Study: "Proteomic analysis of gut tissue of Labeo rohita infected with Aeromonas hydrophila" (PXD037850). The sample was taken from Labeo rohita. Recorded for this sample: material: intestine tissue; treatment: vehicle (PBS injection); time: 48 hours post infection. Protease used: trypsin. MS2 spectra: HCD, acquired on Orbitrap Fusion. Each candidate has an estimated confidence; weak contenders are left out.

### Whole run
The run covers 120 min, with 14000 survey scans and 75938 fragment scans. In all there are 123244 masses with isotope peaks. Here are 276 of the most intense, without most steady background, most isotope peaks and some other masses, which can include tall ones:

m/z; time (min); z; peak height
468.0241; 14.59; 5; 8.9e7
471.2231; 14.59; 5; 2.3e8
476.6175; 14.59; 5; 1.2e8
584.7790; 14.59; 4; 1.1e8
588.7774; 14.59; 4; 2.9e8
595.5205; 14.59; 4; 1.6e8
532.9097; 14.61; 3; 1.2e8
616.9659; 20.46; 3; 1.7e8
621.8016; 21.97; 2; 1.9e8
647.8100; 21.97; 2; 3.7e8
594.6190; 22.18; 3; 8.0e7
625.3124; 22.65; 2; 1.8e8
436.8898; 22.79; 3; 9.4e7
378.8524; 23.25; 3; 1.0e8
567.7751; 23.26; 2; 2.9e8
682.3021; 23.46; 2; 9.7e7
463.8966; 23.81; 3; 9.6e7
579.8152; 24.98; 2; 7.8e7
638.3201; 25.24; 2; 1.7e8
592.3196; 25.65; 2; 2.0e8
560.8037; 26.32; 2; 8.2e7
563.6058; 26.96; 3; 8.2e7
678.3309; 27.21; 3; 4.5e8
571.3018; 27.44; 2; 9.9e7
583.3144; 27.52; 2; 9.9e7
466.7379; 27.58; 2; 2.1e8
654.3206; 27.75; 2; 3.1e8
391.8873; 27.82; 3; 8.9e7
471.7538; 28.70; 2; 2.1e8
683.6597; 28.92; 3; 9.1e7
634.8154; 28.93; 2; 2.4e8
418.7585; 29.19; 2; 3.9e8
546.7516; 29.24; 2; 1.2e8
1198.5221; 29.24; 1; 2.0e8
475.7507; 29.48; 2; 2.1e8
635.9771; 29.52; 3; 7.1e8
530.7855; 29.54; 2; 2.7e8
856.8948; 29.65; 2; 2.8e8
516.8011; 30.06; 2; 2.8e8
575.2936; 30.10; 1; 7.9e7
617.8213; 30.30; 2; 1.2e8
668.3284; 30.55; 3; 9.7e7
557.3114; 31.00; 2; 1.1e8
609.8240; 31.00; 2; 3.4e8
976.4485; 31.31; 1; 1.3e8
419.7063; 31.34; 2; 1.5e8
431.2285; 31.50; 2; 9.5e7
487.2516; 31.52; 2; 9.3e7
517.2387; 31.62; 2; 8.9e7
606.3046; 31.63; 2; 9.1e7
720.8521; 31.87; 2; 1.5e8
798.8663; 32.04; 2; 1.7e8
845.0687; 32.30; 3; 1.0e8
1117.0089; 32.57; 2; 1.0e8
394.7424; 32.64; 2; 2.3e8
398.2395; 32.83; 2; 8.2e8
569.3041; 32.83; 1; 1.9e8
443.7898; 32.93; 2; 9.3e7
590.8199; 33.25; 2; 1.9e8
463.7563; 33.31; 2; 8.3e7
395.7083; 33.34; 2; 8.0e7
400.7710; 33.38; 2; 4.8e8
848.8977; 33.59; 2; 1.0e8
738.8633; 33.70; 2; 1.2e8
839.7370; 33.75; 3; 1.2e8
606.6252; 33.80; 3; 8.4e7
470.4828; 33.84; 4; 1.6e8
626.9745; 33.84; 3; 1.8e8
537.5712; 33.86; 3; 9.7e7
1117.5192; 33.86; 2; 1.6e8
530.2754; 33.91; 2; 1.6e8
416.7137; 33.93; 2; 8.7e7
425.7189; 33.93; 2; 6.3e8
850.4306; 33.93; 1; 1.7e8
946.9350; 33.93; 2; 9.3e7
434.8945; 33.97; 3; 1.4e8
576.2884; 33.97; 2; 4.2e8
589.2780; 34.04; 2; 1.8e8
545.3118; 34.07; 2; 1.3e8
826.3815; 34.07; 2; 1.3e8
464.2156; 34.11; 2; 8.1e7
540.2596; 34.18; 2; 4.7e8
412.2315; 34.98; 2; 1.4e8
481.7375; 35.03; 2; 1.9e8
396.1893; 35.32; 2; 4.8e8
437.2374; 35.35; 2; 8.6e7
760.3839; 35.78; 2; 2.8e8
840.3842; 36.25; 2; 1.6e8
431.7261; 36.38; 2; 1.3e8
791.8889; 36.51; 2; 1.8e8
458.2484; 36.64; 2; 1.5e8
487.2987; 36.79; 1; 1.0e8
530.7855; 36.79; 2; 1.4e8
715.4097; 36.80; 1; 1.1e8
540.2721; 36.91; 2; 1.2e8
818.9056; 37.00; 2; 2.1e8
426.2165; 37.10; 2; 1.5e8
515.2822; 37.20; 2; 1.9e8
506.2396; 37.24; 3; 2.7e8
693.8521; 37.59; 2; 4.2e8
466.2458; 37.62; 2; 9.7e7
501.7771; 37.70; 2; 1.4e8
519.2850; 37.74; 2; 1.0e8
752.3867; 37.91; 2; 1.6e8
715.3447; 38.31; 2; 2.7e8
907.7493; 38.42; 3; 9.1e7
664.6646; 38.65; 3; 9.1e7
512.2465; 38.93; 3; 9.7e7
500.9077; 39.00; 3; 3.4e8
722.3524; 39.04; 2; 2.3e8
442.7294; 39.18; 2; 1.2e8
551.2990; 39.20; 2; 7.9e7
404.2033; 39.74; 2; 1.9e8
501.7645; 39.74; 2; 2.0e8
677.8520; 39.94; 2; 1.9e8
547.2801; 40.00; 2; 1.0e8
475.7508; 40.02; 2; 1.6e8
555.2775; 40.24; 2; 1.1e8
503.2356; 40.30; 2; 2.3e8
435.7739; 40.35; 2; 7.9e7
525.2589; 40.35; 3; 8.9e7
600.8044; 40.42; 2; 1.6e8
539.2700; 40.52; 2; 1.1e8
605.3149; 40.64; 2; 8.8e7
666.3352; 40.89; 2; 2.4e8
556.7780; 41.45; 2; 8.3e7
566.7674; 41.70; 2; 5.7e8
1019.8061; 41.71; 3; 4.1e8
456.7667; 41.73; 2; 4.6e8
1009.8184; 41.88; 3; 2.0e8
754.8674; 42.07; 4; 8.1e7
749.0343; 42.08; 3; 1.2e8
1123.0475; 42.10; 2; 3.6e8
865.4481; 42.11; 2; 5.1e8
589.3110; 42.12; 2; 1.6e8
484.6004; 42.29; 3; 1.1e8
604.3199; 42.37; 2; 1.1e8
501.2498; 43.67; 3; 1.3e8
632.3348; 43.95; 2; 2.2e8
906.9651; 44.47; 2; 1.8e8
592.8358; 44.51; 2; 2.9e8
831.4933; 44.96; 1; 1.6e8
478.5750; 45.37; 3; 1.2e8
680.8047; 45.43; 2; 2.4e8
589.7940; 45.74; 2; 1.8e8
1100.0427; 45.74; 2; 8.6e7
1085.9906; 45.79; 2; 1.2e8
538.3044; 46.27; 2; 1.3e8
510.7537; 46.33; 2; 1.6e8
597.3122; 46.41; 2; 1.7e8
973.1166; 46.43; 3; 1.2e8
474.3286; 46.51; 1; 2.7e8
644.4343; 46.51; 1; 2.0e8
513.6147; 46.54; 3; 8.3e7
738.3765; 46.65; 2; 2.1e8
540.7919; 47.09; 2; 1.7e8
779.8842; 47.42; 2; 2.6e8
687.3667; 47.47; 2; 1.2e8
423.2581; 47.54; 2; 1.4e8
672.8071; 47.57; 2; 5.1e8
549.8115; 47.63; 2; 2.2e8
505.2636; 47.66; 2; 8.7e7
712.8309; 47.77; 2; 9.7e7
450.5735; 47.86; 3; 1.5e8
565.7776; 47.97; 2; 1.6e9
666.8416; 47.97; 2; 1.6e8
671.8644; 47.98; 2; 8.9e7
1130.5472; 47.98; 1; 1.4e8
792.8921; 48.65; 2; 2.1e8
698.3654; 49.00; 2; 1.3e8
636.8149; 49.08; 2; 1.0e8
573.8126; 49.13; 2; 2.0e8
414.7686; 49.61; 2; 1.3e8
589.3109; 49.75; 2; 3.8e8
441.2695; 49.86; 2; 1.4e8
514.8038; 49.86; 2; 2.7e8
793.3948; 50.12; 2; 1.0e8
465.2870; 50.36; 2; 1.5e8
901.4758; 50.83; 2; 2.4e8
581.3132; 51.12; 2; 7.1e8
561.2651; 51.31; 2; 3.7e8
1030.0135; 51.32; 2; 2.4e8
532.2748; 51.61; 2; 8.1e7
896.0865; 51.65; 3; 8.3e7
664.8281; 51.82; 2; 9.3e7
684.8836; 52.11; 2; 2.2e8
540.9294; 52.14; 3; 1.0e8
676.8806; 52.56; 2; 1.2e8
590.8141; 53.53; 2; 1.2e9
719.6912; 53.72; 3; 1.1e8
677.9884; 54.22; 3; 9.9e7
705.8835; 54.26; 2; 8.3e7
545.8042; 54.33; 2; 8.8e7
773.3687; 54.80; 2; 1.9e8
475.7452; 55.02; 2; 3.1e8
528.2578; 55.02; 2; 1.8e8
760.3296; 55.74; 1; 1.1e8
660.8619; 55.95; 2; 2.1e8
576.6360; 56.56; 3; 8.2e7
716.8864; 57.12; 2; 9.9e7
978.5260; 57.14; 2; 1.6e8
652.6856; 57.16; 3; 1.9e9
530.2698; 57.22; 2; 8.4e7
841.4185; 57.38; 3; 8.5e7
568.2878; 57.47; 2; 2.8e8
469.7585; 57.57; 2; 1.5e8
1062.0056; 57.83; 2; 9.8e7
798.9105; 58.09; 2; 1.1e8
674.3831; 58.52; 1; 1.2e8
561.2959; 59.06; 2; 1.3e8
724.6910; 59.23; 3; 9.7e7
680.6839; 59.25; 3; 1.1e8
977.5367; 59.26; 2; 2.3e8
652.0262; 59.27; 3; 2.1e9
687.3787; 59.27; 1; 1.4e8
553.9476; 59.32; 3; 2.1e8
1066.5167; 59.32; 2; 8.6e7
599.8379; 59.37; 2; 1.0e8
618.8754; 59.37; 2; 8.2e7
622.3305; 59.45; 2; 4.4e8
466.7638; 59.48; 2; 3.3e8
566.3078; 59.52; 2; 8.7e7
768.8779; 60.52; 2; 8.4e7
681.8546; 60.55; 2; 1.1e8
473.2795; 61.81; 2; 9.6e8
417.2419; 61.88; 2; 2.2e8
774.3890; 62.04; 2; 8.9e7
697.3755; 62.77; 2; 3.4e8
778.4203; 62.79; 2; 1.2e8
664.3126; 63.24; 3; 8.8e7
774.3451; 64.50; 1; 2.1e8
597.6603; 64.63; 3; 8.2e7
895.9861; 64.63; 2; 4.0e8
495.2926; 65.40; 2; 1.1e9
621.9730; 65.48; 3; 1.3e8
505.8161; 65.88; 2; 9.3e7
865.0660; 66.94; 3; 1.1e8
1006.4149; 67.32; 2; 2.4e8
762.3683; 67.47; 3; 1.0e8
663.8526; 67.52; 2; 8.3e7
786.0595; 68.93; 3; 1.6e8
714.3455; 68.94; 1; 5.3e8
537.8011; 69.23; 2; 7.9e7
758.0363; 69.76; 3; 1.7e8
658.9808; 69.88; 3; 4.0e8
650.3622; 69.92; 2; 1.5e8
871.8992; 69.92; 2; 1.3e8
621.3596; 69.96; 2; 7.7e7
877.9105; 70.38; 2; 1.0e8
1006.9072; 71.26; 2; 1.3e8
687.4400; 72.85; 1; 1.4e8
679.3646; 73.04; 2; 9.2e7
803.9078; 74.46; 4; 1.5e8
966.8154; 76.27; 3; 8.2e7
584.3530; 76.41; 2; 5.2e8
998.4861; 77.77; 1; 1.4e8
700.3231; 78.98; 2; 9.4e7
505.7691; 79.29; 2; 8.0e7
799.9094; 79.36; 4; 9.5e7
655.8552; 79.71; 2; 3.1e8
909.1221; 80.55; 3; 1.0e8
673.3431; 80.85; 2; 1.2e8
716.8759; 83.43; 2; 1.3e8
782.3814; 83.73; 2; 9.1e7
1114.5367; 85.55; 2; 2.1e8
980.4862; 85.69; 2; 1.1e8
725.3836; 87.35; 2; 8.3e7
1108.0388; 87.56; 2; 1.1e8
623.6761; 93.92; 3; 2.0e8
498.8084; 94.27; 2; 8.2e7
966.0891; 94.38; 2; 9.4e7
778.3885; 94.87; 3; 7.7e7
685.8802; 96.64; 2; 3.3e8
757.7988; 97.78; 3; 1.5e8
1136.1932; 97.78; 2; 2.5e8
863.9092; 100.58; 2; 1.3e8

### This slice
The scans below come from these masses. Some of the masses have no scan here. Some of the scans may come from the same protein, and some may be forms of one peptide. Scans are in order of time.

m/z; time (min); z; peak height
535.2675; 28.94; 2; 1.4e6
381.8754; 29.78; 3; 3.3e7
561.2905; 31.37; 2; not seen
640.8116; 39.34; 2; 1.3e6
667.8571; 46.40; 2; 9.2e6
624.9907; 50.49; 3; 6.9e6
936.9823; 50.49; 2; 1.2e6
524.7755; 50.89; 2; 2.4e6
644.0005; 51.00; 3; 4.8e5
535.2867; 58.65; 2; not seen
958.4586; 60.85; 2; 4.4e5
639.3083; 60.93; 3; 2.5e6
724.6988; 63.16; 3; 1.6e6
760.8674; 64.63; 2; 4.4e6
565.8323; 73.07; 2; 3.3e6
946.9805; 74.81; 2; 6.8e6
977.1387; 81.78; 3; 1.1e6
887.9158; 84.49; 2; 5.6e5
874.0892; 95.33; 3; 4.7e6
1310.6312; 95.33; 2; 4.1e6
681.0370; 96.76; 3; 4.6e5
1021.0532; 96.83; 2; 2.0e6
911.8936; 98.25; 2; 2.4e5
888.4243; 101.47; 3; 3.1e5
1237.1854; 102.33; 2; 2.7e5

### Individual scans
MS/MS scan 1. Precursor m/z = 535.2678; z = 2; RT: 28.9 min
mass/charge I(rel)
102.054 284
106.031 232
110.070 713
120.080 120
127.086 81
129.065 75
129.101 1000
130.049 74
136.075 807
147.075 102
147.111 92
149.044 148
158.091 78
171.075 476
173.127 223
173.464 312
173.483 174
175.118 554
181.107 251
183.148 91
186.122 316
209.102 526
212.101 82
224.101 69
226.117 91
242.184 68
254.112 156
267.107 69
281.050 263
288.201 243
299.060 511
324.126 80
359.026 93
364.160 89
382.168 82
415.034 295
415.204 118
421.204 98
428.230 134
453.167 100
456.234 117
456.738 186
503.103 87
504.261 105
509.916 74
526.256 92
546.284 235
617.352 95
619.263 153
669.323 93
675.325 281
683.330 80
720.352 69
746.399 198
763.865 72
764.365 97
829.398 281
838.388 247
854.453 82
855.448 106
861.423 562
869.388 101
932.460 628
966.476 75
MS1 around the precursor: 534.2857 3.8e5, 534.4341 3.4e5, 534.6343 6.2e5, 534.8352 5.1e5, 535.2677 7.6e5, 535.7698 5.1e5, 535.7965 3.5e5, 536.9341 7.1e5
Possible sequences:
1. HADEITIDR, 0.99
Source protein: Butyrophilin subfamily 1 member A1 (H4Q32_002077, A0ABQ8MJM3)
Marked peaks: imm(H) at 110.07 | y8 at 932.46 | y7 at 861.42 | y1 at 175.12 | b2 at 209.10 | imm(E) at 102.05 | a2 at 181.11 | y6 at 746.40 | b4 at 453.17 | y5 at 617.35 | p-H2O^2+ at 526.26 | b3 at 324.13 | y1-NH3 at 158.09

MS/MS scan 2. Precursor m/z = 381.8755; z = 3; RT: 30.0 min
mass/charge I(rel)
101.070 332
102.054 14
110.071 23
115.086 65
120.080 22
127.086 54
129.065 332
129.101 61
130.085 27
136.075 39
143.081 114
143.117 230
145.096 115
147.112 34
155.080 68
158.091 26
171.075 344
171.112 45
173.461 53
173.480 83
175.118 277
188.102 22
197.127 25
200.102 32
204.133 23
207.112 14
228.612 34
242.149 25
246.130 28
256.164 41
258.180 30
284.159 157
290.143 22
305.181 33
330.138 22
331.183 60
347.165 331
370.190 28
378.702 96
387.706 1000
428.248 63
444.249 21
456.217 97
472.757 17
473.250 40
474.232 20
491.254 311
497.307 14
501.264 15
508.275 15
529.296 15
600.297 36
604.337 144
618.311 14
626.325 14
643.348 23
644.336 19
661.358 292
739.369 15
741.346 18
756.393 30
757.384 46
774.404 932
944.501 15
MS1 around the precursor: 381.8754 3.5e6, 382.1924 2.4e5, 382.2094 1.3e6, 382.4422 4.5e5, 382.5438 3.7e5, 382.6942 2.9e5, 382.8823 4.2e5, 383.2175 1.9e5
Possible sequences:
1. [Carbamidomethyl]-AAGVGTNAQAVK, 0.25
Source protein: a variant or close relative of Calpain-2 catalytic subunit-like protein (ROHU_009303, A0A498MZM9), if the peptide is right
Marked peaks: a1 at 101.07 | b1 at 129.07 | y4-NH3 at 428.25 | y1-H2O at 129.10 | y1 at 147.11 | b2 at 200.10 | y1-NH3 at 130.09 | y9^2+ at 444.25 | y10^2+ at 472.76 | y11^2+ at 508.28 | y10 at 944.50

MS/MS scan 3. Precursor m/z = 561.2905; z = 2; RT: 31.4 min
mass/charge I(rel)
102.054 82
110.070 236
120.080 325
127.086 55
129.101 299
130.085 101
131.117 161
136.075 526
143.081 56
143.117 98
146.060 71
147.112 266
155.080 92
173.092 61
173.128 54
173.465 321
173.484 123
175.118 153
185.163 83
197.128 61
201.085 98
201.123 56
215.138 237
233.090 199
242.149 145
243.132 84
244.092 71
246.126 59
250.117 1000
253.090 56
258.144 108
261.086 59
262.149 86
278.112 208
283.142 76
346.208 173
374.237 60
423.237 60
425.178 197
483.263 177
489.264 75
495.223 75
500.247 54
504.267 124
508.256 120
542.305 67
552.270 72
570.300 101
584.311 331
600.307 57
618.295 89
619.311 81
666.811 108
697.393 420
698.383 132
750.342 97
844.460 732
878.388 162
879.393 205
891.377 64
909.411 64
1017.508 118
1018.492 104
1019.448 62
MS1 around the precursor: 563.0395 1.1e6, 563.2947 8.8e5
Possible sequences:
1. NYFLTHAQK, 0.99
Source protein: Calpain-2 catalytic subunit-like protein (ROHU_009303, A0A498MZM9)
Marked peaks: a2 at 250.12 | y7 at 844.46 | imm(Y) at 136.08 | y6 at 697.39 | y5 at 584.31 | imm(F) at 120.08 | y1-H2O at 129.10 | y1 at 147.11 | internal-LT at 215.14 | imm(H) at 110.07 | b2 at 278.11 | b3 at 425.18 | y4 at 483.26 | y3 at 346.21 | y8^2+ at 504.27 | y2-NH3 at 258.14 | y1-NH3 at 130.09 | internal-LT-H2O at 197.13 | b2-NH3 at 261.09

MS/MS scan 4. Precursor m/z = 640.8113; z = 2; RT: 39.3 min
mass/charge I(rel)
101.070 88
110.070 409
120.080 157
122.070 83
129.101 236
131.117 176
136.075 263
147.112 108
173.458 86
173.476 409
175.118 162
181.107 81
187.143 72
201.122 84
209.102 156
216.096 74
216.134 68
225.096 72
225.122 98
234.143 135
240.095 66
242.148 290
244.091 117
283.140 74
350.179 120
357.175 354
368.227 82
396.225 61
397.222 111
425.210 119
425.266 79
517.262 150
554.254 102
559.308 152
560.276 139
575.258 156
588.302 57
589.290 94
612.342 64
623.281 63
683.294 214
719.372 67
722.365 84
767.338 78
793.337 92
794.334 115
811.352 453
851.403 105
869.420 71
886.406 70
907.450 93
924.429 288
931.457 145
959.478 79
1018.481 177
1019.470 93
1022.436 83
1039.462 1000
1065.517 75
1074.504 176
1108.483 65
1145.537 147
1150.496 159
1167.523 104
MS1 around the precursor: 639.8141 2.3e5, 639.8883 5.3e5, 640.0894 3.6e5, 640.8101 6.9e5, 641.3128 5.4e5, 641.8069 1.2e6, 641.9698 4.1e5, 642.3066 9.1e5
Possible sequences:
1. IQDIQEESYR, 0.99
Source protein: Butyrophilin subfamily 1 member A1 (H4Q32_002077, A0ABQ8MJM3)
Marked peaks: y8 at 1039.46 | y6 at 811.35 | b3 at 357.18 | b2 at 242.15 | y7 at 924.43 | imm(Y) at 136.08 | y5 at 683.29 | y1 at 175.12 | y9-NH3 at 1150.50 | y9-H2O^2+ at 575.26 | y3 at 425.21 | internal-QD at 244.09 | y9 at 1167.52 | y4 at 554.25 | b2-NH3 at 225.12 | y6-H2O at 793.34 | imm(Q) at 101.07 | y8-NH3 at 1022.44 | internal-QD-CO at 216.10

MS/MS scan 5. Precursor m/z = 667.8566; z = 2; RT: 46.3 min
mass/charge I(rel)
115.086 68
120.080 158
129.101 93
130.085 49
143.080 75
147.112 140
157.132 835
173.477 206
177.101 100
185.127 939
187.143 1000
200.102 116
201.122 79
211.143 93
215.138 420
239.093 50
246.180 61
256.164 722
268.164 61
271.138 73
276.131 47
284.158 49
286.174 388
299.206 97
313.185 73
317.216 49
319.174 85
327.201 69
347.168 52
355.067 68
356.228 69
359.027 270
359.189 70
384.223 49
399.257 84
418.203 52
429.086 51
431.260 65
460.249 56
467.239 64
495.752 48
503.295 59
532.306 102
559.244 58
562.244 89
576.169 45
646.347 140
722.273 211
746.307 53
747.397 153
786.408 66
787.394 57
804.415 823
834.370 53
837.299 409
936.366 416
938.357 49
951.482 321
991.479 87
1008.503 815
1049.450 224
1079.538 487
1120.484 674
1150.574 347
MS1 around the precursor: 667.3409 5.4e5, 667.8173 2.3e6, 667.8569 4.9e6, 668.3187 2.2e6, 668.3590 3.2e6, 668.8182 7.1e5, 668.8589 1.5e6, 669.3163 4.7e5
Possible sequences:
1. ALAAGFGTNTNAVK, 0.99
Source protein: Calpain-2 catalytic subunit-like protein (ROHU_009303, A0A498MZM9)
Marked peaks: b2 at 185.13 | a2 at 157.13 | y8 at 804.42 | y10 at 1008.50 | b3 at 256.16 | y11 at 1079.54 | y12 at 1150.57 | y9 at 951.48 | imm(F) at 120.08 | y7 at 747.40 | y1 at 147.11 | y6 at 646.35 | internal-AAG at 200.10 | y5 at 532.31 | y3-H2O at 299.21 | y1-H2O at 129.10 | y10-NH3 at 991.48 | internal-AA at 143.08 | internal-LAAG at 313.19 | a5 at 356.23 | b4 at 327.20 | internal-AA-CO at 115.09 | y8-H2O at 786.41 | y4 at 431.26 | y9-H2O^2+ at 467.24 | y2 at 246.18 | y8-NH3 at 787.39 | internal-AAGF at 347.17 | b5 at 384.22 | y3 at 317.22 | y1-NH3 at 130.09 | y10-H2O^2+ at 495.75 | internal-AGF at 276.13
Probably mixed in: TIALVDC[Carbamidomethyl]GNEDK (2+, m/z 667.82): b2 at 215.14 | b3 at 286.17 | b4 at 399.26 | y5 at 562.24 | y6 at 722.27 | y7 at 837.30 | y8 at 936.37 | y9 at 1049.45 | y10 at 1120.48

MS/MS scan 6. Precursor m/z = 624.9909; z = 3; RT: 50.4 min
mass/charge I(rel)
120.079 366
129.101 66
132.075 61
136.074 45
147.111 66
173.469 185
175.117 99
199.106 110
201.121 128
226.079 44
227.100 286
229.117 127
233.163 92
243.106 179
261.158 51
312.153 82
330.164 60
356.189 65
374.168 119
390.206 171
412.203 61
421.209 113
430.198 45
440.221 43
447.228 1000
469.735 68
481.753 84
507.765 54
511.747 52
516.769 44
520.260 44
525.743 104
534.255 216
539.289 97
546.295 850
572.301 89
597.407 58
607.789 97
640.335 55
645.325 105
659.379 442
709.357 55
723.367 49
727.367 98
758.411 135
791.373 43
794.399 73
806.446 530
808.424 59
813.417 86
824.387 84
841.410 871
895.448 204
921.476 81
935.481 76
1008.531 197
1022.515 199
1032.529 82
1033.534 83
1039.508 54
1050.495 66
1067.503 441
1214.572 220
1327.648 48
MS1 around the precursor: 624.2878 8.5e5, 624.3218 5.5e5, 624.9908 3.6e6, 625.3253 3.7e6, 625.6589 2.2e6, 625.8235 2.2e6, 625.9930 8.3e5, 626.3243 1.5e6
Possible sequences:
1. RPGEVTSNPEFIVGGASR, 0.99
Source protein: Calpain-2 catalytic subunit-like protein (ROHU_009303, A0A498MZM9)
Marked peaks: y5 at 447.23 | b8 at 841.41 | y6 at 546.30 | y8 at 806.45 | y7 at 659.38 | b10 at 1067.50 | imm(F) at 120.08 | internal-PE at 227.10 | b11 at 1214.57 | b10^2+ at 534.26 | y4 at 390.21 | internal-VT at 201.12 | internal-EV at 229.12 | internal-PEF at 374.17 | b8^2+ at 421.21 | internal-PE-CO at 199.11 | b10-NH3^2+ at 525.74 | y1 at 175.12 | b7 at 727.37 | b11^2+ at 607.79 | b5 at 539.29 | internal-FI-CO at 233.16 | a8 at 813.42 | b8-NH3 at 824.39 | internal-EVT-H2O at 312.15 | y9 at 935.48 | b9^2+ at 469.74 | b8-H2O^2+ at 412.20 | internal-EVT at 330.16 | b6 at 640.34 | b7-H2O at 709.36 | y10-H2O^2+ at 507.77 | a10 at 1039.51 | internal-FI at 261.16 | b12 at 1327.65 | y5-NH3 at 430.20 | y10^2+ at 516.77 | b4 at 440.22

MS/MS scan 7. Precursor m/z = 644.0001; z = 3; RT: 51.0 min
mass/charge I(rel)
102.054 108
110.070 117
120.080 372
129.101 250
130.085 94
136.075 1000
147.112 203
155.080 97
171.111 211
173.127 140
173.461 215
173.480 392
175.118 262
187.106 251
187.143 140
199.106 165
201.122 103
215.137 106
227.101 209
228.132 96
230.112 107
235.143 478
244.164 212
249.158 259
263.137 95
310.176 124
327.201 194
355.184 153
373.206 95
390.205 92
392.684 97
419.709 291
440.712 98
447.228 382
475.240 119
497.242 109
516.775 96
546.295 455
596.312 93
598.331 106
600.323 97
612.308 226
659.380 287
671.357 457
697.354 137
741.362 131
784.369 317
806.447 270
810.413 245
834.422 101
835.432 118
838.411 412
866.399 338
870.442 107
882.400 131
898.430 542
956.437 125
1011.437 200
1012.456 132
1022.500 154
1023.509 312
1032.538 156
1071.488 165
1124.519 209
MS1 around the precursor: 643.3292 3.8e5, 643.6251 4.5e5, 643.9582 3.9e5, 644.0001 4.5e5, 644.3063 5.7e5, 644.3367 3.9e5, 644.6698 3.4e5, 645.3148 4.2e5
Possible sequences:
1. [Carbamidomethyl]-RPGEVTSNPEFIVGGASR, 0.35
2. RPGE[Carbamidomethyl]VTSNPEFIVGGASR, 0.20
Too few site-determining ions to place the modification firmly.
Source protein: Calpain-2 catalytic subunit-like protein (ROHU_009303, A0A498MZM9), if the peptide is right
Marked peaks (top candidate): b8 at 898.43 | y6 at 546.30 | y5 at 447.23 | imm(F) at 120.08 | y7 at 659.38 | y8 at 806.45 | y1 at 175.12 | b10 at 1124.52 | internal-IVGG at 327.20 | y10 at 1032.54 | b6 at 697.35 | b4 at 497.24 | imm(E) at 102.05 | b8-H2O^2+ at 440.71 | y10^2+ at 516.78 | b5 at 596.31 | y4 at 390.21

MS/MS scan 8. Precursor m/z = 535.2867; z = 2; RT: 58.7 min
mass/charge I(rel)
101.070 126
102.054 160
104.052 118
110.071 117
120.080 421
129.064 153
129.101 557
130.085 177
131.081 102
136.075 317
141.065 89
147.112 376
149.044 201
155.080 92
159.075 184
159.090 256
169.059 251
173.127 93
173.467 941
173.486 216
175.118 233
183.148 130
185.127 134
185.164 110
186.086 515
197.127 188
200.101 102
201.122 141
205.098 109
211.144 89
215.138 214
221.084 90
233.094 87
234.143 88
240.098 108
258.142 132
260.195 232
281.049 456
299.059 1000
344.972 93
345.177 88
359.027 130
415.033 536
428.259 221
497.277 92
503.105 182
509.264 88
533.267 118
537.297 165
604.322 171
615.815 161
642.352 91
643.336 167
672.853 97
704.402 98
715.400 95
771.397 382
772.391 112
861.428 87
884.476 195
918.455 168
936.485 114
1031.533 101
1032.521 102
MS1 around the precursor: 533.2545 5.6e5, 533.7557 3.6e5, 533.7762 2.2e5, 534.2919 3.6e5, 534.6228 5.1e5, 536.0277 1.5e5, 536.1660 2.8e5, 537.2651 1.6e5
Possible sequences:
1. GQLSFYNIK, 0.99
Source protein: Butyrophilin subfamily 1 member A1 (H4Q32_002077, A0ABQ8MJM3)
Marked peaks: y1-H2O at 129.10 | b2 at 186.09 | imm(F) at 120.08 | y6 at 771.40 | y1 at 147.11 | imm(Y) at 136.08 | b2-NH3 at 169.06 | y2 at 260.20 | y7 at 884.48 | y1-NH3 at 130.09 | y4 at 537.30 | imm(Q) at 101.07 | b5 at 533.27

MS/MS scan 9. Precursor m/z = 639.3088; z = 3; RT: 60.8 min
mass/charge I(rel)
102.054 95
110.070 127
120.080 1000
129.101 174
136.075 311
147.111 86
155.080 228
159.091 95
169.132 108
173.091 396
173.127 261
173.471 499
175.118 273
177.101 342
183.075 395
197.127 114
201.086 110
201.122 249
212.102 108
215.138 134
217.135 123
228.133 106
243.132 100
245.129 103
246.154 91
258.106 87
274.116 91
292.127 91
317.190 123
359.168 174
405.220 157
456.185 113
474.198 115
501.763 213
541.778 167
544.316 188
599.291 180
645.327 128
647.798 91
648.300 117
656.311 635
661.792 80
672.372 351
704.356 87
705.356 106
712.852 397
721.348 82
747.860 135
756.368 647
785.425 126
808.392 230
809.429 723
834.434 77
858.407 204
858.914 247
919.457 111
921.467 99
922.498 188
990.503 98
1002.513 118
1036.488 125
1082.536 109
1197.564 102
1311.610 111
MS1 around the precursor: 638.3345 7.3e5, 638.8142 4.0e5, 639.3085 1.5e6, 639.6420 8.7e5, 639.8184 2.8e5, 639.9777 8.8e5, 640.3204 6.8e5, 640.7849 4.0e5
Possible sequences:
1. EAGFSLNDC[Carbamidomethyl]IHQNLAAR, 0.99
Source protein: Calpain-2 catalytic subunit-like protein (ROHU_009303, A0A498MZM9)
Marked peaks: imm(F) at 120.08 | y7 at 809.43 | y13^2+ at 756.37 | y11^2+ at 656.31 | y12^2+ at 712.85 | a2 at 173.09 | b2-H2O at 183.08 | y6 at 672.37 | y1 at 175.12 | internal-SL-CO at 173.13 | internal-SL at 201.12 | y15^2+ iso1 at 858.91 | y15^2+ at 858.41 | y5 at 544.32 | y10^2+ at 599.29 | y9^2+ at 541.78 | y7^2+ at 405.22 | y13-NH3^2+ at 747.86 | imm(H) at 110.07 | y3 at 317.19 | y11-NH3^2+ iso1 at 648.30 | b5-H2O at 474.20 | y11 at 1311.61 | b2 at 201.09 | y9 at 1082.54 | internal-LN at 228.13 | y10 at 1197.56 | a1 at 102.05 | internal-GFS at 292.13 | y11-NH3^2+ at 647.80 | y2 at 246.15 | internal-GFS-H2O at 274.12 | b3 at 258.11

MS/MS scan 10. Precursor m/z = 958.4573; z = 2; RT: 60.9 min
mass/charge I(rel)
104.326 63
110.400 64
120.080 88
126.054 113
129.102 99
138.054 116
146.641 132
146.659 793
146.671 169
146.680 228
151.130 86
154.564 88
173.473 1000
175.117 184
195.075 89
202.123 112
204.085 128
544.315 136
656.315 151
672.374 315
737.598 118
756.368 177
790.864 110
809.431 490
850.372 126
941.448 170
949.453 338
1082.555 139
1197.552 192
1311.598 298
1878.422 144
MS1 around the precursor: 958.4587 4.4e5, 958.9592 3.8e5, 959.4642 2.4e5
Same neutral mass as scan 9, in a different charge state and at about the same time. Shared peaks include that scan's y1, y5, y6, y7, y9, y11, y11^2+ and y13^2+.
Possible sequences:
1. EAGFSLNDC[Carbamidomethyl]IHQNLAAR, 0.90
Source protein: Calpain-2 catalytic subunit-like protein (ROHU_009303, A0A498MZM9)
Marked peaks: y7 at 809.43 | p-H2O^2+ at 949.45 | y6 at 672.37 | y11 at 1311.60 | y1 at 175.12 | y13^2+ at 756.37 | y11^2+ at 656.32 | y9 at 1082.56 | y5 at 544.32 | imm(F) at 120.08

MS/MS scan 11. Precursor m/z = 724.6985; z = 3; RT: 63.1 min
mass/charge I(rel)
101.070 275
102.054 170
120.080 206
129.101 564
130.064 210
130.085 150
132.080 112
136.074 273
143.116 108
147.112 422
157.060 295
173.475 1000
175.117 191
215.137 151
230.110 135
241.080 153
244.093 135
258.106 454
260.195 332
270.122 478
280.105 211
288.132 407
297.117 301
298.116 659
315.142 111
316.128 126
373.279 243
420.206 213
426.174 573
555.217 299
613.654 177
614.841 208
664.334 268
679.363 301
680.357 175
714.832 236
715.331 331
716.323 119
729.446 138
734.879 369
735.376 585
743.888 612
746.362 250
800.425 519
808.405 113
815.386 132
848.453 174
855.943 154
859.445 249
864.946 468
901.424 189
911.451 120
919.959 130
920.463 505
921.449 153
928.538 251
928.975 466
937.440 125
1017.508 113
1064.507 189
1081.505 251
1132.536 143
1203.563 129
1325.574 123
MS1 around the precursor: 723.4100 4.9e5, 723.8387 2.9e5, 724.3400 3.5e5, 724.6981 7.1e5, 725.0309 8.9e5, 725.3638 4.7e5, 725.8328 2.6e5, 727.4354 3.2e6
Possible sequences:
1. EWQEIEEGDKAQQEVLLK, 0.99
Source protein: 26S proteasome non-ATPase regulatory subunit 2 (H4Q32_013463, A0ABQ8M0U0)
Marked peaks: b2-H2O at 298.12 | y13^2+ at 743.89 | y13-NH3^2+ at 735.38 | b3-H2O at 426.17 | y1-H2O at 129.10 | y14^2+ at 800.43 | y16-NH3^2+ at 920.46 | y15^2+ at 864.95 | y16^2+ at 928.98 | internal-QE at 258.11 | y1 at 147.11 | a2 at 288.13 | y13-H2O^2+ at 734.88 | y2 at 260.20 | y12^2+ at 679.36 | b4-H2O at 555.22 | imm(Q) at 101.07 | y8 at 928.54 | y3 at 373.28 | y11^2+ at 614.84 | a1 at 102.05 | y15-H2O^2+ at 855.94 | y1-NH3 at 130.09 | y6 at 729.45 | internal-QE-CO at 230.11 | b2 at 316.13 | internal-WQ at 315.14

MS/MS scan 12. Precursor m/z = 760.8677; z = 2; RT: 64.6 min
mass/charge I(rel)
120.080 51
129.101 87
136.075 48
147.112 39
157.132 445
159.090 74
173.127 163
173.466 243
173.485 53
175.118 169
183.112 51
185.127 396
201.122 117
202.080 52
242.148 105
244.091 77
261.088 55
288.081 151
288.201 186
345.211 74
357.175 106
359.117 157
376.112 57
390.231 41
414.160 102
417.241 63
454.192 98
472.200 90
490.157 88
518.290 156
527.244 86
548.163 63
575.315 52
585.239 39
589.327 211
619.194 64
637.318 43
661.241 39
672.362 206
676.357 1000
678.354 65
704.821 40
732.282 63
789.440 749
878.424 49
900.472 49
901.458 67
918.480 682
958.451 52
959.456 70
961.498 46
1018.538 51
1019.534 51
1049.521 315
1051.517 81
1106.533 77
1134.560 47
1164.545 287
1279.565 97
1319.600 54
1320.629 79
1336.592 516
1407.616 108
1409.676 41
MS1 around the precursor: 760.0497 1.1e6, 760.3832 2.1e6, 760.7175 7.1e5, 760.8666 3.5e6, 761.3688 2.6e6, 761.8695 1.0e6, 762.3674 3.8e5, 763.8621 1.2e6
Possible sequences:
1. LAGDDMEISATELR, 0.99
Source protein: Calpain-2 catalytic subunit-like protein (ROHU_009303, A0A498MZM9)
Marked peaks: y6 at 676.36 | y7 at 789.44 | y8 at 918.48 | y12 at 1336.59 | a2 at 157.13 | b2 at 185.13 | y9 at 1049.52 | y10 at 1164.55 | y5 at 589.33 | y2 at 288.20 | y1 at 175.12 | internal-IS-CO at 173.13 | internal-AGDD at 359.12 | y4 at 518.29 | internal-GDD at 288.08 | internal-IS at 201.12 | b4 at 357.18 | b3 at 242.15 | b5-H2O at 454.19 | y11 at 1279.57 | b5 at 472.20 | internal-AGD at 244.09 | y8-NH3 at 901.46 | b7 at 732.28 | y3 at 417.24 | internal-DME at 376.11 | internal-ME at 261.09 | internal-IS-H2O at 183.11 | y8-H2O at 900.47
Probably mixed in: SNPSHLIELDLTGNDPGQSGVK (3+, m/z 760.05): y1 at 147.11 | b2 at 202.08 | y4 at 390.23 | y7 at 672.36 | b8 at 878.42 | y10 at 958.45 | b10 at 1106.53

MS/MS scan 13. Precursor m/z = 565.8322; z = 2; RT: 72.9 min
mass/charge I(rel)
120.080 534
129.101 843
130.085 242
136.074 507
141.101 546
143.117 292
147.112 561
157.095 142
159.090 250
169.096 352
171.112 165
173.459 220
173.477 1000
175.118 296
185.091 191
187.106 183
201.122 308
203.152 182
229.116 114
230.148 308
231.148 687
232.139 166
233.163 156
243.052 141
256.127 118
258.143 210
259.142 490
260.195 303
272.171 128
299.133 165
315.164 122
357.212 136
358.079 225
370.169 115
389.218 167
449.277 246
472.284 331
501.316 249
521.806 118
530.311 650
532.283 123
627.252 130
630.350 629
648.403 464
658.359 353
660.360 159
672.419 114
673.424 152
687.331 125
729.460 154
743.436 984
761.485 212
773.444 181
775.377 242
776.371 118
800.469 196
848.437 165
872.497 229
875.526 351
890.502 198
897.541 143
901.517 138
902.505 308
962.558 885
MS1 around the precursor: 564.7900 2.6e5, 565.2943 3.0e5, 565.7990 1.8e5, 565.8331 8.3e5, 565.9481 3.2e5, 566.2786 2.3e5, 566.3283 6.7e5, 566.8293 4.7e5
Possible sequences:
1. APSNIFQIIK, 0.99
Source protein: Calpain-2 catalytic subunit-like protein (ROHU_009303, A0A498MZM9)
Marked peaks: y8 at 962.56 | y1-H2O at 129.10 | y9^2+ at 530.31 | y1 at 147.11 | a2 at 141.10 | imm(F) at 120.08 | y5 at 648.40 | b2 at 169.10 | y7 at 875.53 | y2 at 260.20 | y1-NH3 at 130.09 | y6 at 761.49 | internal-IFQ at 389.22 | internal-PSN at 299.13 | internal-SNI at 315.16 | b3 at 256.13 | b4 at 370.17

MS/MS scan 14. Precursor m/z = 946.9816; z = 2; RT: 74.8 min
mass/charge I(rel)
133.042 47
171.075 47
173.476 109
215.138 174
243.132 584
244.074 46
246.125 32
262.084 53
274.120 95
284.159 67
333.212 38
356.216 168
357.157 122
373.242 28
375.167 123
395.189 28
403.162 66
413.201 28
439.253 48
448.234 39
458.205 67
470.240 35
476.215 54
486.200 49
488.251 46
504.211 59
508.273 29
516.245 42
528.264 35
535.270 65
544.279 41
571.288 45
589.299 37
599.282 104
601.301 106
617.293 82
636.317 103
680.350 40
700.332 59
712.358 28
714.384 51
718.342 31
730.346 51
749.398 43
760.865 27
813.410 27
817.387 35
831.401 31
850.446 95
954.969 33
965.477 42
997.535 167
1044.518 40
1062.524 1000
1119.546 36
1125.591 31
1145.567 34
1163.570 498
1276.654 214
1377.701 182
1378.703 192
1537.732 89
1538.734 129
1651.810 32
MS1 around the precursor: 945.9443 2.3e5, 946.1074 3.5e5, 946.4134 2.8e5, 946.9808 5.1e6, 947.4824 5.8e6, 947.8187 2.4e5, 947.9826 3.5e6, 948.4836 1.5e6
Possible sequences:
1. IEIC[Carbamidomethyl]TLTPDTLTSDSVK, 0.99
Source protein: Calpain-2 catalytic subunit-like protein (ROHU_009303, A0A498MZM9)
Marked peaks: y10 at 1062.52 | b2 at 243.13 | y11 at 1163.57 | y12 at 1276.65 | y13 iso1 at 1378.70 | y13 at 1377.70 | a2 at 215.14 | b3 at 356.22 | y14 iso1 at 1538.73 | internal-IC[Carbamidomethyl]T at 375.17 | internal-IC[Carbamidomethyl]T-H2O at 357.16 | b5-H2O at 599.28 | y6 at 636.32 | y8 at 850.45 | internal-IC[Carbamidomethyl] at 274.12 | y14 at 1537.73 | b5 at 617.29 | internal-EIC[Carbamidomethyl] at 403.16 | y5 at 535.27 | internal-EIC[Carbamidomethyl]T at 504.21 | internal-C[Carbamidomethyl]TLT at 476.22 | internal-C[Carbamidomethyl]T at 262.08 | imm(C(cam)) at 133.04 | internal-C[Carbamidomethyl]T-H2O at 244.07 | a4 at 488.25 | y7 at 749.40 | y9 at 965.48 | b4 at 516.25 | y13-H2O^2+ at 680.35 | y10-H2O at 1044.52 | y4 at 448.23 | y3 at 333.21 | a5 at 589.30 | internal-PDTLT at 528.26 | y11-H2O at 1145.57 | internal-IC[Carbamidomethyl]-CO at 246.13 | b7-H2O at 813.41

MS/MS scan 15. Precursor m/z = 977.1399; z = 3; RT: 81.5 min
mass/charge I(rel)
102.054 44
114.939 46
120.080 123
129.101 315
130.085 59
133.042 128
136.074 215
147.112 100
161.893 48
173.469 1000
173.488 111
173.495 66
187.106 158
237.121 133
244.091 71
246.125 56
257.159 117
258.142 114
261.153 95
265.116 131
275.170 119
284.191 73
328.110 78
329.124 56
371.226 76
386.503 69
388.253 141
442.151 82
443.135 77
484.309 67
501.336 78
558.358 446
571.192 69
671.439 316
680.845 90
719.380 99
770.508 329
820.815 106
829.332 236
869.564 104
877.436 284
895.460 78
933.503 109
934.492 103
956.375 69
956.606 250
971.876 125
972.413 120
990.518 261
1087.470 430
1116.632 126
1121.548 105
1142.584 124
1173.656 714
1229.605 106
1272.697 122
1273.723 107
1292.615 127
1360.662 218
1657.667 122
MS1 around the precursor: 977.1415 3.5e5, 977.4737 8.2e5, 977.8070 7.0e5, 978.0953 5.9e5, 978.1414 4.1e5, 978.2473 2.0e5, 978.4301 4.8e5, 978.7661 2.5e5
Possible sequences:
1. IKLEEEDDDPDDNEVGC[Carbamidomethyl]SVVIGLIQK, 0.99
Source protein: Calpain-2 catalytic subunit-like protein (ROHU_009303, A0A498MZM9)
Marked peaks: y11 at 1173.66 | y5 at 558.36 | b9 at 1087.47 | y7 at 770.51 | y6 at 671.44 | y1-H2O at 129.10 | y9 at 956.61 | b14^2+ at 829.33 | internal-SV at 187.11 | y3 at 388.25 | imm(C(cam)) at 133.04 | y10 at 1116.63 | b14 at 1657.67 | y2 at 275.17 | y2-H2O at 257.16 | y2-NH3 at 258.14 | b14-NH3^2+ at 820.82 | y1 at 147.11 | internal-PDDN at 442.15 | internal-DDP at 328.11 | y4 at 501.34 | internal-DDDP at 443.14 | y3-NH3 at 371.23 | internal-NE at 244.09 | internal-PDDNE at 571.19 | b4 at 484.31 | y1-NH3 at 130.09 | imm(E) at 102.05

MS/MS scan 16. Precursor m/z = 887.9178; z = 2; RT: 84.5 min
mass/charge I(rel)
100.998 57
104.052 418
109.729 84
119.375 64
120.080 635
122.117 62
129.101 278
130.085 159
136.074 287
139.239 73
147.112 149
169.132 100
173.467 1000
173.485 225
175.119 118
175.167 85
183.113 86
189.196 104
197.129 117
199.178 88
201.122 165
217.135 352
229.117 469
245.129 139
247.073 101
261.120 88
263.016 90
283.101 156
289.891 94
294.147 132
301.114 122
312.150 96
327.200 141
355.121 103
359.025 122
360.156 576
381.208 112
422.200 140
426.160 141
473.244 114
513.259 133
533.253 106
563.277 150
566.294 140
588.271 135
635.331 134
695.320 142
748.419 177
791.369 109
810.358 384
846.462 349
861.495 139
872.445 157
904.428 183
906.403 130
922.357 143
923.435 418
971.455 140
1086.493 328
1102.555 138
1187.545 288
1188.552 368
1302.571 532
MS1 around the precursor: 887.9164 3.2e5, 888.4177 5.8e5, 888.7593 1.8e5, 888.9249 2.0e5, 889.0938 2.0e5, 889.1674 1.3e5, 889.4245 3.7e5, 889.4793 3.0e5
Possible sequences:
1. LDMLDTYIDENAYAK, 0.99
Source protein: 26S proteasome non-ATPase regulatory subunit 2 (H4Q32_013463, A0ABQ8M0U0)
Marked peaks: b3 at 360.16 | y11 at 1302.57 | b2 at 229.12 | imm(M) at 104.05 | y8 at 923.44 | y7 at 810.36 | y10 iso1 at 1188.55 | y9 at 1086.49 | y10 at 1187.55 | imm(Y) at 136.07 | y1-H2O at 129.10 | a2 at 201.12 | y1-NH3 at 130.09 | y1 at 147.11 | y6 at 695.32 | y5 at 566.29 | b5 at 588.27 | y8-NH3 at 906.40 | b4 at 473.24 | y3 at 381.21

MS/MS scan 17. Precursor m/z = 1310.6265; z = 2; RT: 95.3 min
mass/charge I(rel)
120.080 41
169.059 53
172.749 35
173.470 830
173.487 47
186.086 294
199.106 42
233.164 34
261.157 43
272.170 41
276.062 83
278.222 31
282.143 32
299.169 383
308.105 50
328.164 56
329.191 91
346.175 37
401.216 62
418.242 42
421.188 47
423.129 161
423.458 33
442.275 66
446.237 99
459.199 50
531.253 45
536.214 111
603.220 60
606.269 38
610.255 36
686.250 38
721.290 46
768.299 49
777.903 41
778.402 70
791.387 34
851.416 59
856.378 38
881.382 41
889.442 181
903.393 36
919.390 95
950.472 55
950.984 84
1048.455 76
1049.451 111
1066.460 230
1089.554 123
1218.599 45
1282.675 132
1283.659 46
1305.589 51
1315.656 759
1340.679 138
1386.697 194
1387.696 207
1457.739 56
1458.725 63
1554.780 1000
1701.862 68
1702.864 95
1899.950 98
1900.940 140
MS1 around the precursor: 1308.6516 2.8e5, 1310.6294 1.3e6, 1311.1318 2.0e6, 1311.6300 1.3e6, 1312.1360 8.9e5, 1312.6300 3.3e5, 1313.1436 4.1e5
Possible sequences:
1. GQLFC[Carbamidomethyl]DPTFPAAPESLGFNELGPR, 0.99
Source protein: Calpain-2 catalytic subunit-like protein (ROHU_009303, A0A498MZM9)
Marked peaks: y15 at 1554.78 | y12 at 1315.66 | b3 at 299.17 | b2 at 186.09 | b9 at 1066.46 | y13 iso1 at 1387.70 | y13 at 1386.70 | y8 at 889.44 | internal-FC[Carbamidomethyl]D at 423.13 | y18 iso1 at 1900.94 | y10 at 1089.55 | internal-LFC[Carbamidomethyl]D at 536.21 | b4 at 446.24 | y18 at 1899.95 | y16 iso1 at 1702.86 | b8 at 919.39 | y3 at 329.19 | internal-C[Carbamidomethyl]D at 276.06 | b9-H2O at 1048.46 | y15^2+ iso1 at 778.40 | y16 at 1701.86 | y4 at 442.28 | y16^2+ at 851.42 | y14 at 1457.74 | internal-PTF-H2O at 328.16 | y18^2+ at 950.47 | b2-NH3 at 169.06 | b12 at 1305.59 | internal-FC[Carbamidomethyl] at 308.11 | internal-LFC[Carbamidomethyl] at 421.19 | b6 at 721.29 | y11 at 1218.60 | internal-LF at 261.16 | internal-PT at 199.11 | a4 at 418.24 | y2 at 272.17 | y15^2+ at 777.90 | imm(F) at 120.08 | b5 at 606.27 | internal-PTF at 346.18 | internal-LF-CO at 233.16 | b3-NH3 at 282.14

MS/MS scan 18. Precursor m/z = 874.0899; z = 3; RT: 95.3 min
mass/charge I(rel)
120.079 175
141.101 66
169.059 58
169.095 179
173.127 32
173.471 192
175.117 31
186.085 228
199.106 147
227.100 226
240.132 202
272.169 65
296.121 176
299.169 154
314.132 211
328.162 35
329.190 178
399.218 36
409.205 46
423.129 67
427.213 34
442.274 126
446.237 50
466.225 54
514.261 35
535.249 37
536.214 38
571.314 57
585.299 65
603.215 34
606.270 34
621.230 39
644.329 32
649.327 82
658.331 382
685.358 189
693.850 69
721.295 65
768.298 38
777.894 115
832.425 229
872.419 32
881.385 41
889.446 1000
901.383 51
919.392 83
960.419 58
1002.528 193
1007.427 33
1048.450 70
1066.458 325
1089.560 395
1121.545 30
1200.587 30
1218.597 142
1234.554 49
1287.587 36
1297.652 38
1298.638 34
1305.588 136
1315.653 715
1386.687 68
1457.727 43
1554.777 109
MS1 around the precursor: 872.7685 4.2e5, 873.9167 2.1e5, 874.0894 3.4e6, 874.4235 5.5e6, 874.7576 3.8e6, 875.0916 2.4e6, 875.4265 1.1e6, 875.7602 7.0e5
The same neutral mass as scan 17, at another charge and at about the same time. Shared peaks include that scan's y8, y10, y11, y12, y13, y14, y15 and y15^2+.
Possible sequences:
1. GQLFC[Carbamidomethyl]DPTFPAAPESLGFNELGPR, 0.99
Source protein: Calpain-2 catalytic subunit-like protein (ROHU_009303, A0A498MZM9)
Marked peaks: y8 at 889.45 | y12 at 1315.65 | y10 at 1089.56 | y12^2+ at 658.33 | b9 at 1066.46 | y7 at 832.43 | b2 at 186.09 | internal-PE at 227.10 | internal-DPT at 314.13 | internal-PAA at 240.13 | y9 at 1002.53 | y6 at 685.36 | internal-PA at 169.10 | y3 at 329.19 | internal-DPT-H2O at 296.12 | imm(F) at 120.08 | b3 at 299.17 | internal-PT at 199.11 | y11 at 1218.60 | b12 at 1305.59 | y4 at 442.27 | y15^2+ at 777.89 | y15 at 1554.78 | b8 at 919.39 | y12-H2O^2+ at 649.33 | b9-H2O at 1048.45 | y13^2+ at 693.85 | y13 at 1386.69 | internal-FC[Carbamidomethyl]D at 423.13 | internal-PA-CO at 141.10 | b6 at 721.30 | internal-PTFPAA at 585.30 | y2 at 272.17 | b2-NH3 at 169.06 | y5 at 571.31 | internal-PAAPE at 466.23 | b8-H2O at 901.38 | b4 at 446.24 | b11 at 1234.55 | y14 at 1457.73 | internal-LFC[Carbamidomethyl]D at 536.21 | y12-H2O at 1297.65 | internal-PTFPA at 514.26 | internal-PESL at 427.21 | y12-NH3 at 1298.64 | b5 at 606.27 | y8-NH3 at 872.42 | y1 at 175.12 | y11-H2O at 1200.59

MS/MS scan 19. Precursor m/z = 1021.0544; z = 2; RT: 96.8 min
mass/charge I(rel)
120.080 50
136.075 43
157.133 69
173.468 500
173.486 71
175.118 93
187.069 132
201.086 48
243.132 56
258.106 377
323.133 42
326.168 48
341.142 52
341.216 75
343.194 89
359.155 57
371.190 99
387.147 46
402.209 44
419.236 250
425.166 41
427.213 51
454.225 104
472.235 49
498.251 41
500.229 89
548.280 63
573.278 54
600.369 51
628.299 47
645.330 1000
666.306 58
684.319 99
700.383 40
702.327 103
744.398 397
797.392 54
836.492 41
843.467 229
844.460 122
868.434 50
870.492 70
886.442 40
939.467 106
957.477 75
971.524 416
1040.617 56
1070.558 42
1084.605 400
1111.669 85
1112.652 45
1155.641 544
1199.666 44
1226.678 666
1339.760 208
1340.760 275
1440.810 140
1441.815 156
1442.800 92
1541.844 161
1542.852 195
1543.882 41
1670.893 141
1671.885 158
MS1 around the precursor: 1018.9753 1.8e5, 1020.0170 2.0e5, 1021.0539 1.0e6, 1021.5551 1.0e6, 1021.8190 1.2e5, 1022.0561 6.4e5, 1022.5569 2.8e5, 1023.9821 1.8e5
Possible sequences:
1. GEAIETTLAALQVVPEPFR, 0.99
Source protein: 26S proteasome non-ATPase regulatory subunit 2 (H4Q32_013463, A0ABQ8M0U0)
Marked peaks: y5 at 645.33 | y11 at 1226.68 | y10 at 1155.64 | y8 at 971.52 | y9 at 1084.61 | y6 at 744.40 | b3 at 258.11 | y12 iso1 at 1340.76 | y3 at 419.24 | y7 at 843.47 | y12 at 1339.76 | y14 iso1 at 1542.85 | y14 at 1541.84 | y15 iso1 at 1671.89 | y13 iso1 at 1441.82 | y15 at 1670.89 | y13 at 1440.81 | b2 at 187.07 | b10-H2O at 939.47 | b7 at 702.33 | b7-H2O at 684.32 | b4 at 371.19 | y1 at 175.12 | a4 at 343.19 | b5 at 500.23 | b10 at 957.48 | internal-LQV at 341.22 | y4 at 548.28 | internal-IE at 243.13 | b8-H2O at 797.39 | imm(F) at 120.08 | b9-H2O at 868.43 | a5 at 472.24 | internal-VPE at 326.17 | internal-EA at 201.09 | y5-NH3 at 628.30 | y3-NH3 at 402.21 | b11 at 1070.56 | b9 at 886.44

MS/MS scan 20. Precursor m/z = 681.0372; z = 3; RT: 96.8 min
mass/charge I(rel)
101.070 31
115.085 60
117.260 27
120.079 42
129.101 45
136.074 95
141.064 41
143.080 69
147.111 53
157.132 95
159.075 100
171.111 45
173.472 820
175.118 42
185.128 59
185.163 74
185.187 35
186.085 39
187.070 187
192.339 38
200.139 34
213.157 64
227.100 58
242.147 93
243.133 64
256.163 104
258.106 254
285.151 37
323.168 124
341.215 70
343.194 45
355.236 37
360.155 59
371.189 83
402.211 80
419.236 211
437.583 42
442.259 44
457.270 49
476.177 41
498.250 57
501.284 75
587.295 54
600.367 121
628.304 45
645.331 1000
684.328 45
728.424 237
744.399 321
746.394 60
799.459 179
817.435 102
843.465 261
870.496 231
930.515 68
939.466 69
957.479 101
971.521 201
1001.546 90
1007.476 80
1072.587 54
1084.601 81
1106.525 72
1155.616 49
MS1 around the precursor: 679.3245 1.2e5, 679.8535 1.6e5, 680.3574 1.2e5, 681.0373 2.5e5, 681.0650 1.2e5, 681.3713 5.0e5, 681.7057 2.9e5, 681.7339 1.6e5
The same neutral mass as scan 19, at another charge and at about the same time. Shared peaks include scan 19's b10, y1, y3, y5, y6, y7, y8 and y9.
Possible sequences:
1. GEAIETTLAALQVVPEPFR, 0.99
Source protein: 26S proteasome non-ATPase regulatory subunit 2 (H4Q32_013463, A0ABQ8M0U0)
Marked peaks: y5 at 645.33 | y6 at 744.40 | y7 at 843.47 | b3 at 258.11 | y3 at 419.24 | y8 at 971.52 | b2 at 187.07 | y5^2+ at 323.17 | internal-LAA at 256.16 | b10 at 957.48 | a2 at 159.08 | internal-AI-CO at 157.13 | internal-LQ at 242.15 | b4 at 371.19 | y9 at 1084.60 | y3-NH3 at 402.21 | internal-AA at 143.08 | b10-H2O at 939.47 | internal-IE at 243.13 | internal-AA-CO at 115.09 | internal-AI at 185.13 | internal-PE at 227.10 | y5-NH3 at 628.30 | a4 at 343.19 | imm(F) at 120.08 | y1 at 175.12 | imm(Q) at 101.07
Probably mixed in: LVQIEYALAAVAAGAPSVGIK (3+, m/z 681.06): y1 at 147.11 | b2 at 213.16 | b3 at 341.22 | y6 at 600.37 | y8 at 728.42 | y9 at 799.46 | b7 at 817.44 | y10 at 870.50 | b8 at 930.52 | b10 at 1072.59

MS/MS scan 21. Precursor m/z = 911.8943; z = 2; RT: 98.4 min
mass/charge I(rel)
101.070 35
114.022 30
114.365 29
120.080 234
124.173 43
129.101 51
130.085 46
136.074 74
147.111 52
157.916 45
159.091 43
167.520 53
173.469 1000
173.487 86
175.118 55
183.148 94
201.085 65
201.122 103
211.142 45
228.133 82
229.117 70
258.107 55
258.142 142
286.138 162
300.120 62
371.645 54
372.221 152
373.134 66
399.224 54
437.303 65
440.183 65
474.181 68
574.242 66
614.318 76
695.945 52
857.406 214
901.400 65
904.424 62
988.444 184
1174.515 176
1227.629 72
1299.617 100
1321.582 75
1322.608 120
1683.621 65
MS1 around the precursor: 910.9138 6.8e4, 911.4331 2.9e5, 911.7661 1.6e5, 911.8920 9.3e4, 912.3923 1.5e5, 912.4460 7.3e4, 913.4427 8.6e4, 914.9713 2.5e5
Possible sequences:
1. AEDGEFWMSFSDFVR, 0.99
Source protein: Calpain-2 catalytic subunit-like protein (ROHU_009303, A0A498MZM9)
Marked peaks: imm(F) at 120.08 | y7 at 857.41 | y8 at 988.44 | y9 at 1174.52 | y10 at 1321.58 | b4 at 373.13 | b2 at 201.09 | y1 at 175.12 | imm(W) at 159.09

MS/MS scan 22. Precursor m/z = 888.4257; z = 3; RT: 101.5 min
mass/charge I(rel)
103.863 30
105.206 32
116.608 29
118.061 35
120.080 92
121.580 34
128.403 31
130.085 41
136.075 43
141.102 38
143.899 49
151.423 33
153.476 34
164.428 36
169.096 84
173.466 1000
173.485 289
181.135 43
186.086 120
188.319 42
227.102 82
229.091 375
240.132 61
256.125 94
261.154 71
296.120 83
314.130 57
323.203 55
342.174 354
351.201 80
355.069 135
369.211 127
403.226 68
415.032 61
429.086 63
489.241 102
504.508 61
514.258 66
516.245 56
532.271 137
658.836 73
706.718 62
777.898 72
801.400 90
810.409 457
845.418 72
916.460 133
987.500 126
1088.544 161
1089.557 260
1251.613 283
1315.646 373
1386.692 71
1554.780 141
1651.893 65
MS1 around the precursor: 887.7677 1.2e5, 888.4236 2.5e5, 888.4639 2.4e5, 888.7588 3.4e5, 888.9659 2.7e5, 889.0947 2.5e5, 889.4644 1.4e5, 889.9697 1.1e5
Possible sequences:
1. [Carbamyl]-GQLFC[Carbamidomethyl]DPTFPAAPESLGFNELGPR, 0.40
Source protein: Calpain-2 catalytic subunit-like protein (ROHU_009303, A0A498MZM9), if the peptide is right
Marked peaks: b2 at 229.09 | y12 at 1315.65 | b3 at 342.17 | y10 at 1089.56 | y15 at 1554.78 | b4 at 489.24 | imm(F) at 120.08 | internal-DPT-H2O at 296.12 | y15^2+ at 777.90 | y13 at 1386.69 | internal-PTFPA at 514.26 | internal-PAA at 240.13 | internal-DPT at 314.13

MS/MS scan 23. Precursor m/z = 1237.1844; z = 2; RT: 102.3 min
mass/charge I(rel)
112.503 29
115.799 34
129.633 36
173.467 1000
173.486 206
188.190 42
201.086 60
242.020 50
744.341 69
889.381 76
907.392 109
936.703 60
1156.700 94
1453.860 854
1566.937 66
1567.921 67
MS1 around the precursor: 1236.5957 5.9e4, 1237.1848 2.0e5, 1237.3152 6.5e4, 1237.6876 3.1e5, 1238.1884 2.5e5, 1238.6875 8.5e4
Possible sequences:
1. AELATEEYIPVTPILEGFVILR, 0.60
Source protein: 26S proteasome non-ATPase regulatory subunit 2 (H4Q32_013463, A0ABQ8M0U0), if the peptide is right
Marked peaks: y13 at 1453.86 | b8 at 907.39 | y10 at 1156.70 | b8-H2O at 889.38 | b7 at 744.34 | y14 at 1566.94 | b2 at 201.09

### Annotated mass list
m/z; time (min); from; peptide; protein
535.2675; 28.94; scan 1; HADEITIDR; Butyrophilin subfamily 1 member A1 (A0ABQ8MJM3)
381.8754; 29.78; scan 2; [Carbamidomethyl]-AAGVGTNAQAVK (only a guess); a variant or close relative of Calpain-2 catalytic subunit-like protein (A0A498MZM9), if the peptide is right
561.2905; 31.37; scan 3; NYFLTHAQK; Calpain-2 catalytic subunit-like protein (A0A498MZM9)
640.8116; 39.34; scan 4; IQDIQEESYR; Butyrophilin subfamily 1 member A1 (A0ABQ8MJM3)
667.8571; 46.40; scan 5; ALAAGFGTNTNAVK; Calpain-2 catalytic subunit-like protein (A0A498MZM9)
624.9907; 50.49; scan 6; RPGEVTSNPEFIVGGASR; Calpain-2 catalytic subunit-like protein (A0A498MZM9)
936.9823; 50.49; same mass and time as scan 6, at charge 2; RPGEVTSNPEFIVGGASR; Calpain-2 catalytic subunit-like protein (A0A498MZM9)
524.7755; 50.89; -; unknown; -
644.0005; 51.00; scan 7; [Carbamidomethyl]-RPGEVTSNPEFIVGGASR (only a guess); Calpain-2 catalytic subunit-like protein (A0A498MZM9), if the peptide is right
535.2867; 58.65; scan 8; GQLSFYNIK; Butyrophilin subfamily 1 member A1 (A0ABQ8MJM3)
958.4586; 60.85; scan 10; EAGFSLNDC[Carbamidomethyl]IHQNLAAR; Calpain-2 catalytic subunit-like protein (A0A498MZM9)
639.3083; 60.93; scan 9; EAGFSLNDC[Carbamidomethyl]IHQNLAAR; Calpain-2 catalytic subunit-like protein (A0A498MZM9)
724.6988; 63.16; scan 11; EWQEIEEGDKAQQEVLLK; 26S proteasome non-ATPase regulatory subunit 2 (A0ABQ8M0U0)
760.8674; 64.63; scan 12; LAGDDMEISATELR; Calpain-2 catalytic subunit-like protein (A0A498MZM9)
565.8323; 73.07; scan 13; APSNIFQIIK; Calpain-2 catalytic subunit-like protein (A0A498MZM9)
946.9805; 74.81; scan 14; IEIC[Carbamidomethyl]TLTPDTLTSDSVK; Calpain-2 catalytic subunit-like protein (A0A498MZM9)
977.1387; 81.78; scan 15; IKLEEEDDDPDDNEVGC[Carbamidomethyl]SVVIGLIQK; Calpain-2 catalytic subunit-like protein (A0A498MZM9)
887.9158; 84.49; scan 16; LDMLDTYIDENAYAK; 26S proteasome non-ATPase regulatory subunit 2 (A0ABQ8M0U0)
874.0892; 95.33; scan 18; GQLFC[Carbamidomethyl]DPTFPAAPESLGFNELGPR; Calpain-2 catalytic subunit-like protein (A0A498MZM9)
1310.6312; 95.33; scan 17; GQLFC[Carbamidomethyl]DPTFPAAPESLGFNELGPR; Calpain-2 catalytic subunit-like protein (A0A498MZM9)
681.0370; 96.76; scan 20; GEAIETTLAALQVVPEPFR; 26S proteasome non-ATPase regulatory subunit 2 (A0ABQ8M0U0)
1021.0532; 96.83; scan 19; GEAIETTLAALQVVPEPFR; 26S proteasome non-ATPase regulatory subunit 2 (A0ABQ8M0U0)
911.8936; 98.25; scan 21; AEDGEFWMSFSDFVR; Calpain-2 catalytic subunit-like protein (A0A498MZM9)
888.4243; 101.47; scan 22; [Carbamyl]-GQLFC[Carbamidomethyl]DPTFPAAPESLGFNELGPR (only a guess); Calpain-2 catalytic subunit-like protein (A0A498MZM9), if the peptide is right
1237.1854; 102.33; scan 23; AELATEEYIPVTPILEGFVILR (uncertain); 26S proteasome non-ATPase regulatory subunit 2 (A0ABQ8M0U0), if the peptide is right

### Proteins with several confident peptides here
- Scans 1, 4 and 8: 3 peptides of Butyrophilin subfamily 1 member A1 (H4Q32_002077, A0ABQ8MJM3). These scans cover residues 251-259, 388-397 and 563-571 of its 1006 residues.
- Scans 3, 5, 6, 9, 10, 12, 13, 14, 15, 17, 18 and 21: 10 peptides of Calpain-2 catalytic subunit-like protein (ROHU_009303, A0A498MZM9). These scans cover residues 13-26, 43-66, 77-94, 220-229, 317-331, 336-352, 387-412, 449-457, 539-552 and 608-624 of its 675 residues. Scans 2, 7 and 22 may belong here too.
- Scans 11, 16, 19 and 20: 3 peptides of 26S proteasome non-ATPase regulatory subunit 2 (H4Q32_013463, A0ABQ8M0U0). These scans cover residues 159-176, 204-218 and 572-590 of its 910 residues. Scan 23 may belong here too.